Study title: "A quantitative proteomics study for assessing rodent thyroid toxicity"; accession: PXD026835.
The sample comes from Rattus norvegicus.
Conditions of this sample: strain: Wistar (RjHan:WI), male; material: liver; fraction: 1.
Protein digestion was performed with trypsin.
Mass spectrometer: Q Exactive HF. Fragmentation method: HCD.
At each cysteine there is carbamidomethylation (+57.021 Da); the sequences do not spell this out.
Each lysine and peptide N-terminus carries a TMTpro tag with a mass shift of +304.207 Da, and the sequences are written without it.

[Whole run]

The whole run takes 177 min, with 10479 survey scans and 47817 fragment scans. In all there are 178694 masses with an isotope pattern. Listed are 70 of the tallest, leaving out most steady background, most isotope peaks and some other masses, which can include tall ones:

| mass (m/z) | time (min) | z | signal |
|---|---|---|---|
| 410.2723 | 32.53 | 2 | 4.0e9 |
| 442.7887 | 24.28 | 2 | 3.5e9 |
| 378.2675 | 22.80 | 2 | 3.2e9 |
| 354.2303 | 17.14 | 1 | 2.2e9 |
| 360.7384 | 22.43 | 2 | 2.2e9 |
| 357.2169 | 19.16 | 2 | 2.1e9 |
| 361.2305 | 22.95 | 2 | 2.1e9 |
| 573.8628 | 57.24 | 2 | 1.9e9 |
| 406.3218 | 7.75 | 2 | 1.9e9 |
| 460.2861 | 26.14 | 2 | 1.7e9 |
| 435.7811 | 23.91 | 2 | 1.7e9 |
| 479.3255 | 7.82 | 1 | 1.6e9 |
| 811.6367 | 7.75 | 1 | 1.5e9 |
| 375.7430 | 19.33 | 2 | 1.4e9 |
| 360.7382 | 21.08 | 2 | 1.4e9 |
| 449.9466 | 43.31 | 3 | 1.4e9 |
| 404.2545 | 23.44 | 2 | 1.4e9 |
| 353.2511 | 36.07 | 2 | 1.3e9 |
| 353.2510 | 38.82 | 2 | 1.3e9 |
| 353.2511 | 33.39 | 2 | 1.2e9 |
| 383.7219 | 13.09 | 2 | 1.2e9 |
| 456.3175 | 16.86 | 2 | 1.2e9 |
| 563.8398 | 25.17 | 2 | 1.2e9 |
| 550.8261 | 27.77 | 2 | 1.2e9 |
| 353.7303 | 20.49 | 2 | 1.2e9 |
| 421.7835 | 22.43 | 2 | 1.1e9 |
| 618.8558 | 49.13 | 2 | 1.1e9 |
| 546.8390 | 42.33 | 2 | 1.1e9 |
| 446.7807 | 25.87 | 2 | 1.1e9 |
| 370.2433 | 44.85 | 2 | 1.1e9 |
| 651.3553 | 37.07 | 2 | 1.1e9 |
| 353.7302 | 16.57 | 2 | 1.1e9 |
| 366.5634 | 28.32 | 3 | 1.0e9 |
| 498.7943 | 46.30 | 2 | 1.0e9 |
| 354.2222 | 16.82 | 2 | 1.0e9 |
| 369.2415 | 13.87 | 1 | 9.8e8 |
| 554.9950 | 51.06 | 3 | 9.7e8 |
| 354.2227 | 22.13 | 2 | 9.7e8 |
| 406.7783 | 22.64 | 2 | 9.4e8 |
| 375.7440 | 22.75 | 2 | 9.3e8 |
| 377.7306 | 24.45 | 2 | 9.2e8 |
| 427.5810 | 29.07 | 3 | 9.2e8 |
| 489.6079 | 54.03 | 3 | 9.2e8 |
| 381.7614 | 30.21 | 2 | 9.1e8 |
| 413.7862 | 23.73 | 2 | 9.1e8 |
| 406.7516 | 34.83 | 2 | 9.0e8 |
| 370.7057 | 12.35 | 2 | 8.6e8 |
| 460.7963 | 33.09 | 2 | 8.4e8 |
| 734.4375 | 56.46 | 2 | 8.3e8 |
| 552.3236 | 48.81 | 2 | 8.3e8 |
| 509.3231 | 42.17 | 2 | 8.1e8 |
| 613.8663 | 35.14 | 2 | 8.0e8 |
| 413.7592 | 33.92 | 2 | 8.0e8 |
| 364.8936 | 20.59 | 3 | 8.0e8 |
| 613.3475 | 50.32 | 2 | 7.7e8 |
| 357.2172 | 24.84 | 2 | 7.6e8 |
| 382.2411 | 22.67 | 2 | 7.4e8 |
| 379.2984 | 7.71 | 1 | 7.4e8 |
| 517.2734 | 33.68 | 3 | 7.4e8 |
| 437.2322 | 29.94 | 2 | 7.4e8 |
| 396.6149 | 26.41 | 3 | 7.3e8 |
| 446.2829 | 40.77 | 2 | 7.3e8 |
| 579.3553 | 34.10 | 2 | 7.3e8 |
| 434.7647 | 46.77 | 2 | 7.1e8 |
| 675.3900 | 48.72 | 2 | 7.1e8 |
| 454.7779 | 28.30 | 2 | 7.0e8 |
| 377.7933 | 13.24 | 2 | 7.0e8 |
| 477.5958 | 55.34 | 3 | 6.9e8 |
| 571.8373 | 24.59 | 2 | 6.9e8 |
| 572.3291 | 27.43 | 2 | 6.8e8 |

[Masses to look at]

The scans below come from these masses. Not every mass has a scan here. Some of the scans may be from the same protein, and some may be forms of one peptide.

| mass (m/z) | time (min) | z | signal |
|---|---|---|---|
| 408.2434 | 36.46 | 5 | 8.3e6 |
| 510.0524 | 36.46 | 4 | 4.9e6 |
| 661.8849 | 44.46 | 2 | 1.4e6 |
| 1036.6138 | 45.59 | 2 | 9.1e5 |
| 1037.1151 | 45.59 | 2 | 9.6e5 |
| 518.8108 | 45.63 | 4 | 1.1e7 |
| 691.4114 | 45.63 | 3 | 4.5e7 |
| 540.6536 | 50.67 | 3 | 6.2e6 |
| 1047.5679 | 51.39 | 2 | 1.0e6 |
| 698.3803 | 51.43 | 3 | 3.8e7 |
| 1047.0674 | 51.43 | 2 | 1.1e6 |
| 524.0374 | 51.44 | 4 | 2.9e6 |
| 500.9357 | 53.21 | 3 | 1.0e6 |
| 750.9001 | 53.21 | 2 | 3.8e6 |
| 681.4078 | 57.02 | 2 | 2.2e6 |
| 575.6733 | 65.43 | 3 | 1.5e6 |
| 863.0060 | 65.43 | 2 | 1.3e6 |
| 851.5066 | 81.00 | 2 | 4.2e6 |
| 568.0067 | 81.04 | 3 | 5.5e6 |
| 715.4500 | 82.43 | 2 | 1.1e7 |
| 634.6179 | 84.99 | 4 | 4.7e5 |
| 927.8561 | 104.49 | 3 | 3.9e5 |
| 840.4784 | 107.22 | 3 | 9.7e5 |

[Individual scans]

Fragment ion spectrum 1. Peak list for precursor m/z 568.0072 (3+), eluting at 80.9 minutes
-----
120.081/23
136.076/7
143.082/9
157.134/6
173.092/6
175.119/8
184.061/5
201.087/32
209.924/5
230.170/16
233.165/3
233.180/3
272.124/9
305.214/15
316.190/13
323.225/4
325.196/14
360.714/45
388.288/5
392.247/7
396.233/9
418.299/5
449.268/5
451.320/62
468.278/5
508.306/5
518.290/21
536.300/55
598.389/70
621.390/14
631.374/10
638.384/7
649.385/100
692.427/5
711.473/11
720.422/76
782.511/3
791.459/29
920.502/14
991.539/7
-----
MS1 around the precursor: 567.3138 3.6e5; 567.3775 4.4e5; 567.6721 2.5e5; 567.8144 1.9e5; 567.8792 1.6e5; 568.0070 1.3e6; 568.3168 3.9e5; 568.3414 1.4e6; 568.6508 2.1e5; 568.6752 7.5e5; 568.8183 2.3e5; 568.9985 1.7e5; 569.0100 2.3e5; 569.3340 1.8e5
Rank 1: SGSLAAEAIFK (prob. 99%)
Source protein: Electron transfer flavoprotein-ubiquinone oxidoreductase, mitochondrial (Etfdh, Q6UPE1)
Peaks accounted for: 120.081 = imm. F | 143.082 = internal-AA | 173.092 = internal-AE-CO | 201.087 = internal-AE | 272.124 = internal-AAE | 305.214 = cleaved tag | 392.247 = b1 | 449.268 = b2 | 451.320 = y1 | 508.306 = a3 | 518.290 = b3-H2O | 536.300 = b3 | 598.389 = y2 | 621.390 = a4 | 631.374 = b4-H2O | 649.385 = b4 | 692.427 = a5 | 711.473 = y3 | 720.422 = b5 | 782.511 = y4 | 791.459 = b6 | 920.502 = b7 | 991.539 = b8

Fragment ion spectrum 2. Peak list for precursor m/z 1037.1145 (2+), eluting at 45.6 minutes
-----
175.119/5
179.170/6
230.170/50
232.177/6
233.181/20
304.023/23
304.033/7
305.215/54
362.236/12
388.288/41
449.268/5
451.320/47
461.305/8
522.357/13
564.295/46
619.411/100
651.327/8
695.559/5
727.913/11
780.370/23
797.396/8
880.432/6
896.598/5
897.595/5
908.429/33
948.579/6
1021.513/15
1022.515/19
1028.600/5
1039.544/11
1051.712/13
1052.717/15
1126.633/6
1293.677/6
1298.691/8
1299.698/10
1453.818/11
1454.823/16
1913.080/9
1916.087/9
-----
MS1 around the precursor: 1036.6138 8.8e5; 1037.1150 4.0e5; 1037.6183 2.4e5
Rank 1: GSDSEQLKPAK isolated at M+1 (prob. 99%)
Source protein: Electron transfer flavoprotein-ubiquinone oxidoreductase, mitochondrial (Etfdh, Q6UPE1)
Peaks accounted for: 305.215 = cleaved tag | 362.236 = b1 | 449.268 = b2 | 451.320 = y1 | 522.357 = y2 | 564.295 = b3 | 619.411 = y3 | 651.327 = b4 | 780.370 = b5 | 880.432 = a6 | 908.429 = b6 | 1021.513 = b7 | 1022.515 = b7 13C | 1051.712 = y4 | 1052.717 = y4 13C | 1453.818 = b8 | 1454.823 = b8 13C

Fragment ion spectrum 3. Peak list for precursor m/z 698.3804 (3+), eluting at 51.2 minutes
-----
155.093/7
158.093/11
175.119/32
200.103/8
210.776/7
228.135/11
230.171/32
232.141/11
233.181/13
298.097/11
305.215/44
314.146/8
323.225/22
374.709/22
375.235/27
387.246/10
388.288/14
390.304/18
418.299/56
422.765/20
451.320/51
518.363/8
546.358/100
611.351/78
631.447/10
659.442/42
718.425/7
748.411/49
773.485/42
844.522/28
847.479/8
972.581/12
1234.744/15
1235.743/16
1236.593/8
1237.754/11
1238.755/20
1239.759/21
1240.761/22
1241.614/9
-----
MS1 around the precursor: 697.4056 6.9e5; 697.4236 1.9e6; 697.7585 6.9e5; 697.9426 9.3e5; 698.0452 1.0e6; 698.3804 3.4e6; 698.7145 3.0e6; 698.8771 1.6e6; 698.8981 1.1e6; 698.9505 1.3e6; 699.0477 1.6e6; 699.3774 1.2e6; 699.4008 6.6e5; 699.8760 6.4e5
Rank 1: LQINAQNCVHCK (prob. 99%)
Source protein: Electron transfer flavoprotein-ubiquinone oxidoreductase, mitochondrial (Etfdh, Q6UPE1)
Peaks accounted for: 200.103 = internal-AQ | 228.135 = internal-IN | 298.097 = internal-HC | 305.215 = cleaved tag | 314.146 = internal-NAQ | 374.709 = y3^2 | 390.304 = a1 | 418.299 = b1 | 451.320 = y1 | 518.363 = a2 | 546.358 = b2 | 611.351 = y2 | 631.447 = a3 | 659.442 = b3 | 748.411 = y3 | 773.485 = b4 | 844.522 = b5 | 847.479 = y4 | 972.581 = b6

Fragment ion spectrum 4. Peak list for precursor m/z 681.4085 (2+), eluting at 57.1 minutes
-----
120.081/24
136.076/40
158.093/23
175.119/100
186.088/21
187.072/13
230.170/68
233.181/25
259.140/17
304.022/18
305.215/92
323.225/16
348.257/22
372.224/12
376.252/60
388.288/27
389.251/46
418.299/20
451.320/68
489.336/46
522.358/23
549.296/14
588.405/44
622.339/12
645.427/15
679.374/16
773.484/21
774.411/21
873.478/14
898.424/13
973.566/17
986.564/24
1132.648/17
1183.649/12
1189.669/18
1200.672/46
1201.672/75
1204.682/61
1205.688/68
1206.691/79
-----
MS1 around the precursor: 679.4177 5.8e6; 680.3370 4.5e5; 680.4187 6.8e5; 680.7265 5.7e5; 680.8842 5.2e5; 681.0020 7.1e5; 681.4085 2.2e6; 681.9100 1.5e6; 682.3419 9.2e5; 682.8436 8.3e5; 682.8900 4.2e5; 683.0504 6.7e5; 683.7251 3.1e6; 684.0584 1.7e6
Rank 1: ALVGQAELTR (prob. 99%)
Source protein: Cingulin (Cgn, A0ABK0LBY8)
Peaks accounted for: 158.093 = y1-NH3 | 175.119 = y1 | 259.140 = y2-NH3 | 305.215 = cleaved tag | 348.257 = a1 | 372.224 = y3-NH3 | 376.252 = b1 | 389.251 = y3 | 489.336 = b2 | 588.405 = b3 | 645.427 = b4 | 773.484 = b5 | 774.411 = y7 | 873.478 = y8 | 973.566 = b7 | 986.564 = y9

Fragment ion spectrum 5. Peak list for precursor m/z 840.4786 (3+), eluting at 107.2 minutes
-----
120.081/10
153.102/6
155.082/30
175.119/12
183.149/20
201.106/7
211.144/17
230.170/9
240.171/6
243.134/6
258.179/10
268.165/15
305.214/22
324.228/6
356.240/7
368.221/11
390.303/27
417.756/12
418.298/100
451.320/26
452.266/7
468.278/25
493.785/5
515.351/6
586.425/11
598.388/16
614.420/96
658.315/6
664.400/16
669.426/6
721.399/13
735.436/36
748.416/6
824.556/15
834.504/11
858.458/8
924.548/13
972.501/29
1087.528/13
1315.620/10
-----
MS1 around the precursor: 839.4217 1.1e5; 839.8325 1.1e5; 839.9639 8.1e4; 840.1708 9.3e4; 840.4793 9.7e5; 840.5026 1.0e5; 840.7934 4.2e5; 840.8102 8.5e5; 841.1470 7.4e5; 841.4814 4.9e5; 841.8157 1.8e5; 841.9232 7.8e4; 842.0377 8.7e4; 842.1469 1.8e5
Rank 1: IPVPILPGLPMN(deam)NHGNYIVR (prob. 95%)
Source protein: Electron transfer flavoprotein-ubiquinone oxidoreductase, mitochondrial (Etfdh, Q6UPE1)
Peaks accounted for: 155.082 = internal-PG | 175.119 = y1 | 183.149 = internal-PI-CO | 211.144 = internal-PI | 268.165 = internal-LPG | 305.214 = cleaved tag | 324.228 = internal-PIL | 390.303 = a1 | 418.298 = b1 | 515.351 = b2 | 586.425 = a3 | 614.420 = b3 | 658.315 = y11^2 | 721.399 = y6 | 824.556 = b5 | 858.458 = y7 | 972.501 = y8 | 1087.528 = y9 | 1315.620 = y11

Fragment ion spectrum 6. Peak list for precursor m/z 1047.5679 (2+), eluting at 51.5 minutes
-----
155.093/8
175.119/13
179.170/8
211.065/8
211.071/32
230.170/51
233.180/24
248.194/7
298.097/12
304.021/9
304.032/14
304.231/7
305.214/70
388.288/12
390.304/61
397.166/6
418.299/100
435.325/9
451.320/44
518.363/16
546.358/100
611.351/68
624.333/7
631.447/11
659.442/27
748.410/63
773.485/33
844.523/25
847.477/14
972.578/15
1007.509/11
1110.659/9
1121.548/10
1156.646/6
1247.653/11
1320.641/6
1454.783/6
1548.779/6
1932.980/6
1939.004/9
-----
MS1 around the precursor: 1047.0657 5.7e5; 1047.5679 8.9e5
Rank 1: LQINAQNCVHCK isolated at M+1 (prob. 99%)
Source protein: Electron transfer flavoprotein-ubiquinone oxidoreductase, mitochondrial (Etfdh, Q6UPE1)
Peaks accounted for: 298.097 = internal-HC | 305.214 = cleaved tag | 390.304 = a1 | 397.166 = internal-CVH | 418.299 = b1 | 451.320 = y1 | 518.363 = a2 | 546.358 = b2 | 611.351 = y2 | 631.447 = a3 | 659.442 = b3 | 748.410 = y3 | 773.485 = b4 | 844.523 = b5 | 847.477 = y4 | 972.578 = b6 | 1007.509 = y5 | 1121.548 = y6 | 1320.641 = y8

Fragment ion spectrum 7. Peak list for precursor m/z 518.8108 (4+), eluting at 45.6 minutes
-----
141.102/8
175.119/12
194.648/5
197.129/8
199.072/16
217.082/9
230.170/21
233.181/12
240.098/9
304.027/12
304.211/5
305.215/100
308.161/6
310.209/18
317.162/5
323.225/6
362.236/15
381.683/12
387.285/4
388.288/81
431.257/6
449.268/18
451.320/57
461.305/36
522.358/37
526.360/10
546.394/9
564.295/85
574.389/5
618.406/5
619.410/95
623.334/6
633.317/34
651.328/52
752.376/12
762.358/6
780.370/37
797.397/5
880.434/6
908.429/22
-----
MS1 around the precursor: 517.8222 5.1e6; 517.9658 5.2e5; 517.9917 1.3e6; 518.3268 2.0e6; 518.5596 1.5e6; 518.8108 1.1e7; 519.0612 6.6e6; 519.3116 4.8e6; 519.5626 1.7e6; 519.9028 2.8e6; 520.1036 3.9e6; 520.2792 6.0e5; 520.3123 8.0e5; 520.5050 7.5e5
Rank 1: GSDSEQLKPAK (prob. 99%)
Source protein: Electron transfer flavoprotein-ubiquinone oxidoreductase, mitochondrial (Etfdh, Q6UPE1)
Peaks accounted for: 199.072 = internal-SE-H2O | 217.082 = internal-SE | 305.215 = cleaved tag | 310.209 = y3^2 | 362.236 = b1 | 431.257 = b2-H2O | 449.268 = b2 | 451.320 = y1 | 522.358 = y2 | 526.360 = y4^2 | 546.394 = internal-LK | 564.295 = b3 | 574.389 = y5-NH3^2 | 619.410 = y3 | 623.334 = a4 | 633.317 = b4-H2O | 651.328 = b4 | 752.376 = a5 | 762.358 = b5-H2O | 780.370 = b5 | 880.434 = a6 | 908.429 = b6

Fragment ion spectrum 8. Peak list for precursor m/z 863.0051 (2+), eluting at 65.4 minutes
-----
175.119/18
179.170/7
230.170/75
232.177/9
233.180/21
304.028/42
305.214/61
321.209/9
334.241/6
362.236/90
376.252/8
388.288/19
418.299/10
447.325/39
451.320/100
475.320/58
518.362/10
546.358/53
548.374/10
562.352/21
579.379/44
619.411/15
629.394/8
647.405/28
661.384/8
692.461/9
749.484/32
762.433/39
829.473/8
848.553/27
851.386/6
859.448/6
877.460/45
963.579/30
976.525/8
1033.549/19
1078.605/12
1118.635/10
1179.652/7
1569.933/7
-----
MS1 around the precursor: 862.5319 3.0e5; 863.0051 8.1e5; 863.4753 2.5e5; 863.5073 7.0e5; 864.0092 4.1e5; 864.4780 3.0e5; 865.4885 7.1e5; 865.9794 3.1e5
Rank 1: GIATN(deam)DVGIQK (prob. 99%)
Source protein: Electron transfer flavoprotein-ubiquinone oxidoreductase, mitochondrial (Etfdh, Q6UPE1)
Peaks accounted for: 305.214 = cleaved tag | 334.241 = a1 | 362.236 = b1 | 447.325 = a2 | 451.320 = y1 | 475.320 = b2 | 518.362 = a3 | 546.358 = b3 | 562.352 = y2-NH3 | 579.379 = y2 | 619.411 = a4 | 629.394 = b4-H2O | 647.405 = b4 | 692.461 = y3 | 749.484 = y4 | 762.433 = b5 | 848.553 = y5 | 859.448 = b6-H2O | 877.460 = b6 | 963.579 = y6 | 976.525 = b7 | 1033.549 = b8 | 1078.605 = y7 | 1179.652 = y8

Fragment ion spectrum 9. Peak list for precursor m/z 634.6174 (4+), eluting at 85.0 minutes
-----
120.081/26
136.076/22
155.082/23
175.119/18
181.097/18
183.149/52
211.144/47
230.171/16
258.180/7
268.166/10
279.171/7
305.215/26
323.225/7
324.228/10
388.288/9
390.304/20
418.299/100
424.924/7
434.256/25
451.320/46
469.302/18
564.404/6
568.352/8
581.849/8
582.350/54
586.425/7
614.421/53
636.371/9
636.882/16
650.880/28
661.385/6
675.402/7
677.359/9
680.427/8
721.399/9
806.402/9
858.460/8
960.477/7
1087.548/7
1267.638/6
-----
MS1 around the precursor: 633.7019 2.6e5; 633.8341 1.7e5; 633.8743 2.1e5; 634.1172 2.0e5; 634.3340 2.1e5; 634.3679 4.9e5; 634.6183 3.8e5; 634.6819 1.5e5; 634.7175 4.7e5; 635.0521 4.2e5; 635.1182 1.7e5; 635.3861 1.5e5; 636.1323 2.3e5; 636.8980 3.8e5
Rank 1: IPVPILPGLPM(ox)NNHGNYIVR isolated at M+1 (prob. 50%)
Source protein: Electron transfer flavoprotein-ubiquinone oxidoreductase, mitochondrial (Etfdh, Q6UPE1), if the peptide is right
Peaks accounted for: 136.076 = imm. Y | 175.119 = y1 | 268.166 = internal-LPG | 305.215 = cleaved tag | 324.228 = internal-PIL | 390.304 = a1 | 418.299 = b1 | 586.425 = a3 | 614.421 = b3 | 721.399 = y6 | 858.460 = y7

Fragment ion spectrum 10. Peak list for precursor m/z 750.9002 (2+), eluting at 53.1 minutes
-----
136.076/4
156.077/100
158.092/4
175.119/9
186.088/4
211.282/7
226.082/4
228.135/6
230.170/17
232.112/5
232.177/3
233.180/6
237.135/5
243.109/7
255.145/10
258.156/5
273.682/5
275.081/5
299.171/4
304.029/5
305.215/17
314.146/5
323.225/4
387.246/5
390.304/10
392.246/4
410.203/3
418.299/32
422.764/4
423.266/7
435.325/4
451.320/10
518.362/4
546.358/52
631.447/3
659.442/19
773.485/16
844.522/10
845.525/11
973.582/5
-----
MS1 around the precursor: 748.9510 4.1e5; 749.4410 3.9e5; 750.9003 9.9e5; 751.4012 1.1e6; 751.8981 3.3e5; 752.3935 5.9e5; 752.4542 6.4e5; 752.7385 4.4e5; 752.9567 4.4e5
Compared with scan 3, this peptide measures about 592.33 Da lighter. The peaks in common include that scan's b1, b2, b3, b4 and b5. Moved by the same mass: that scan's y3 to 156.077 (y1 here), y4 to 255.145 (y2 here).
Rank 1: LQINAQNCVH (prob. 99%)
Source protein: Electron transfer flavoprotein-ubiquinone oxidoreductase, mitochondrial (Etfdh, Q6UPE1)
Peaks accounted for: 156.077 = y1 | 158.092 = internal-NA-CO | 186.088 = internal-NA | 228.135 = internal-IN | 237.135 = y2-H2O | 243.109 = internal-QN | 255.145 = y2 | 275.081 = internal-NC | 299.171 = internal-INA | 305.215 = cleaved tag | 314.146 = internal-NAQ | 390.304 = a1 | 418.299 = b1 | 518.362 = a2 | 546.358 = b2 | 631.447 = a3 | 659.442 = b3 | 773.485 = b4 | 844.522 = b5

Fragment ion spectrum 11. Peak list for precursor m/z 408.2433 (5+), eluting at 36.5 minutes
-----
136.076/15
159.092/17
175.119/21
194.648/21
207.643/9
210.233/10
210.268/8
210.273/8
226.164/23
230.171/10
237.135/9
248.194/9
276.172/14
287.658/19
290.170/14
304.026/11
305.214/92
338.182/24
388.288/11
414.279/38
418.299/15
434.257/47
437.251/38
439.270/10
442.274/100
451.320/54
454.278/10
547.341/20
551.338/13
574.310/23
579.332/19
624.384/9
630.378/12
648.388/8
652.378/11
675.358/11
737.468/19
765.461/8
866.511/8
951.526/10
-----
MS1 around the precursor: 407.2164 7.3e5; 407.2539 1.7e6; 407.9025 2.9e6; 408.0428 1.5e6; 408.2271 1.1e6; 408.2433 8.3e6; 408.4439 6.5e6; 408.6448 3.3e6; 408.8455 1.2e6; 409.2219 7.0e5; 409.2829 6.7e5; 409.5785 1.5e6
Rank 1: HHPSIRPTLEGGK (prob. 90%)
Source protein: Electron transfer flavoprotein-ubiquinone oxidoreductase, mitochondrial (Etfdh, Q6UPE1)
Peaks accounted for: 226.164 = y1^2 | 290.170 = b2^2 | 305.214 = cleaved tag | 414.279 = a1 | 442.274 = b1 | 451.320 = y1 | 454.278 = internal-PSIR | 551.338 = a2 | 579.332 = b2 | 648.388 = a3 | 652.378 = internal-PSIRPT

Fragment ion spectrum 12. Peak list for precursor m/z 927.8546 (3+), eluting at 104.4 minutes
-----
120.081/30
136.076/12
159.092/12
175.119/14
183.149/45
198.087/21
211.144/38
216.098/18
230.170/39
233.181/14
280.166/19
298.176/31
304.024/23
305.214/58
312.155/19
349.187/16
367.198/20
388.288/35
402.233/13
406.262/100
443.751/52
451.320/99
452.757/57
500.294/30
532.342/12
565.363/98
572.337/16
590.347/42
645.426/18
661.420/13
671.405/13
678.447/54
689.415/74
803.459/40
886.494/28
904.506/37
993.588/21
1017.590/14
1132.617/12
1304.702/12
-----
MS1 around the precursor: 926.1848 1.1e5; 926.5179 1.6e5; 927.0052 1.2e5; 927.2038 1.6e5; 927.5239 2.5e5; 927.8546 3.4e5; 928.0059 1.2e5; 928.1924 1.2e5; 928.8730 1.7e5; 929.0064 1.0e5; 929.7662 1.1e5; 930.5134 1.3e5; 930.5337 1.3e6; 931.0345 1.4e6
Rank 1: TPSVNTIDTAPLSSVDSLINK isolated at M+1 (prob. 99%)
Source protein: Cingulin (Cgn, A0ABK0LBY8)
Peaks accounted for: 183.149 = internal-PL-CO | 198.087 = internal-NT-H2O | 211.144 = internal-PL | 216.098 = internal-NT | 280.166 = internal-PLS-H2O | 298.176 = internal-PLS | 305.214 = cleaved tag | 406.262 = b1 | 451.320 = y1 | 565.363 = y2 | 572.337 = b3-H2O | 590.347 = b3 | 661.420 = y3-NH3 | 671.405 = b4-H2O | 678.447 = y3 | 689.415 = b4 | 803.459 = b5 | 886.494 = b6-H2O | 904.506 = b6 | 993.588 = y6 | 1017.590 = b7 | 1132.617 = b8 | 1304.702 = b10

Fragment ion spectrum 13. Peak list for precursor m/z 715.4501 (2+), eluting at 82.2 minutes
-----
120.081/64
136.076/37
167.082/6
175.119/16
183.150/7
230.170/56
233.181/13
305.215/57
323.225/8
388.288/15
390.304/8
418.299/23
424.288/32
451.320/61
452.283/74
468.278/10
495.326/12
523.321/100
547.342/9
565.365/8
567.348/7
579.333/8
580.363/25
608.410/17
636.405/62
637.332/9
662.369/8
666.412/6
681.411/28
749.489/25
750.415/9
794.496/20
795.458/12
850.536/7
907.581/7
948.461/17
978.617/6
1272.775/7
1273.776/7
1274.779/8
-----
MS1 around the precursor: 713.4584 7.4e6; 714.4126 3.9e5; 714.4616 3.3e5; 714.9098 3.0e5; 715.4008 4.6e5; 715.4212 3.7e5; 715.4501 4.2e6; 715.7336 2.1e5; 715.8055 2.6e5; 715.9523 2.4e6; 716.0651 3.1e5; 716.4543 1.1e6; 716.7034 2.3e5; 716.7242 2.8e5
Rank 1: FAILTEK (prob. 99%)
Source protein: Electron transfer flavoprotein-ubiquinone oxidoreductase, mitochondrial (Etfdh, Q6UPE1)
Peaks accounted for: 120.081 = imm. F | 305.215 = cleaved tag | 424.288 = a1 | 451.320 = y1 | 452.283 = b1 | 495.326 = a2 | 523.321 = b2 | 580.363 = y2 | 608.410 = a3 | 636.405 = b3 | 681.411 = y3 | 749.489 = b4 | 794.496 = y4 | 850.536 = b5 | 907.581 = y5 | 978.617 = y6

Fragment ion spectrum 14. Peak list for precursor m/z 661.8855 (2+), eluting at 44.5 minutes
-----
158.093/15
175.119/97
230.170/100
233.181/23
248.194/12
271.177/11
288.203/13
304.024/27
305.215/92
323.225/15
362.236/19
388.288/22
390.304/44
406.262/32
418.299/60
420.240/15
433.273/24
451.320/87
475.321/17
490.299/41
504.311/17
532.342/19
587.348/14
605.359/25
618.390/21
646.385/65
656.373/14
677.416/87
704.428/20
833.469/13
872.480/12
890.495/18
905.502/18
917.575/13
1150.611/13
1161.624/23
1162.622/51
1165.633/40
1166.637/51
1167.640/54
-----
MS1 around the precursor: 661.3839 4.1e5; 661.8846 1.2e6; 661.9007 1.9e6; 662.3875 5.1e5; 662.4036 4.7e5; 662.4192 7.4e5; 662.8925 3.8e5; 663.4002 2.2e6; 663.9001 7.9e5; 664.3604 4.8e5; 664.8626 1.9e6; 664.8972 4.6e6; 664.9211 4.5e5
Rank 1: QATVETTLR (prob. 99%)
Source protein: Cingulin (Cgn, A0ABK0LBY8)
Peaks accounted for: 158.093 = y1-NH3 | 175.119 = y1 | 271.177 = y2-NH3 | 288.203 = y2 | 305.215 = cleaved tag | 433.273 = b1 | 490.299 = y4 | 504.311 = b2 | 587.348 = b3-H2O | 605.359 = b3 | 704.428 = b4 | 833.469 = b5 | 872.480 = y8-H2O | 890.495 = y8
Probably mixed in: LGGNPEK (2+), giving 451.320 = y1 | 475.321 = b2 | 532.342 = b3 | 646.385 = b4 | 677.416 = y3 | 905.502 = y6

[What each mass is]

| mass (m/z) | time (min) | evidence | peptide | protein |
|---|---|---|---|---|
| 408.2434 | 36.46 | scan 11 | HHPSIRPTLEGGK | Etfdh |
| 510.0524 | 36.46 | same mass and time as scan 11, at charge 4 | HHPSIRPTLEGGK | Etfdh |
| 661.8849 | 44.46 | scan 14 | QATVETTLR | Cgn |
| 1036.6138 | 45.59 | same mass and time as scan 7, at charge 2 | GSDSEQLKPAK | Etfdh |
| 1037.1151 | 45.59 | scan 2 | GSDSEQLKPAK isolated at M+1 | Etfdh |
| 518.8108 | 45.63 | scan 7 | GSDSEQLKPAK | Etfdh |
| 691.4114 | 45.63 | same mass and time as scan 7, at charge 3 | GSDSEQLKPAK | Etfdh |
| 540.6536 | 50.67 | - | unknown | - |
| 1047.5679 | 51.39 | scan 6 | LQINAQNCVHCK isolated at M+1 | Etfdh |
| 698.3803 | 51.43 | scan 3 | LQINAQNCVHCK | Etfdh |
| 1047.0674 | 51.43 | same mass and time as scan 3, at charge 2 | LQINAQNCVHCK | Etfdh |
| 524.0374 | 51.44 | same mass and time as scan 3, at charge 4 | LQINAQNCVHCK | Etfdh |
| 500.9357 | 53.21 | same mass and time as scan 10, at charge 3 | LQINAQNCVH | Etfdh |
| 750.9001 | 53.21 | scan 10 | LQINAQNCVH | Etfdh |
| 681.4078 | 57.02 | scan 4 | ALVGQAELTR | Cgn |
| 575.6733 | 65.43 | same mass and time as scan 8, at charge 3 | GIATN(deam)DVGIQK | Etfdh |
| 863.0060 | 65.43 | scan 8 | GIATN(deam)DVGIQK | Etfdh |
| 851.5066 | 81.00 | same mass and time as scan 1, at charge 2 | SGSLAAEAIFK | Etfdh |
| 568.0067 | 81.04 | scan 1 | SGSLAAEAIFK | Etfdh |
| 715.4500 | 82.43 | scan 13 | FAILTEK | Etfdh |
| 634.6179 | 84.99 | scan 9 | IPVPILPGLPM(ox)NNHGNYIVR isolated at M+1 (uncertain) | Etfdh, if the peptide is right |
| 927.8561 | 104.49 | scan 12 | TPSVNTIDTAPLSSVDSLINK isolated at M+1 | Cgn |
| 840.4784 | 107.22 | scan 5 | IPVPILPGLPMN(deam)NHGNYIVR | Etfdh |

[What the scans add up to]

- Scans 1, 2, 3, 5, 6, 7, 8, 10, 11 and 13: 8 peptides of Electron transfer flavoprotein-ubiquinone oxidoreductase, mitochondrial (Etfdh, Q6UPE1). These scans cover residues 146-152, 155-174, 212-222, 344-356, 405-415, 489-499 and 578-589 of its 616 residues. Scan 9 may belong here too.
- Scans 4, 12 and 14: 3 peptides of Cingulin (Cgn, A0ABK0LBY8). These scans cover residues 159-179, 351-360 and 728-736 of its 1213 residues.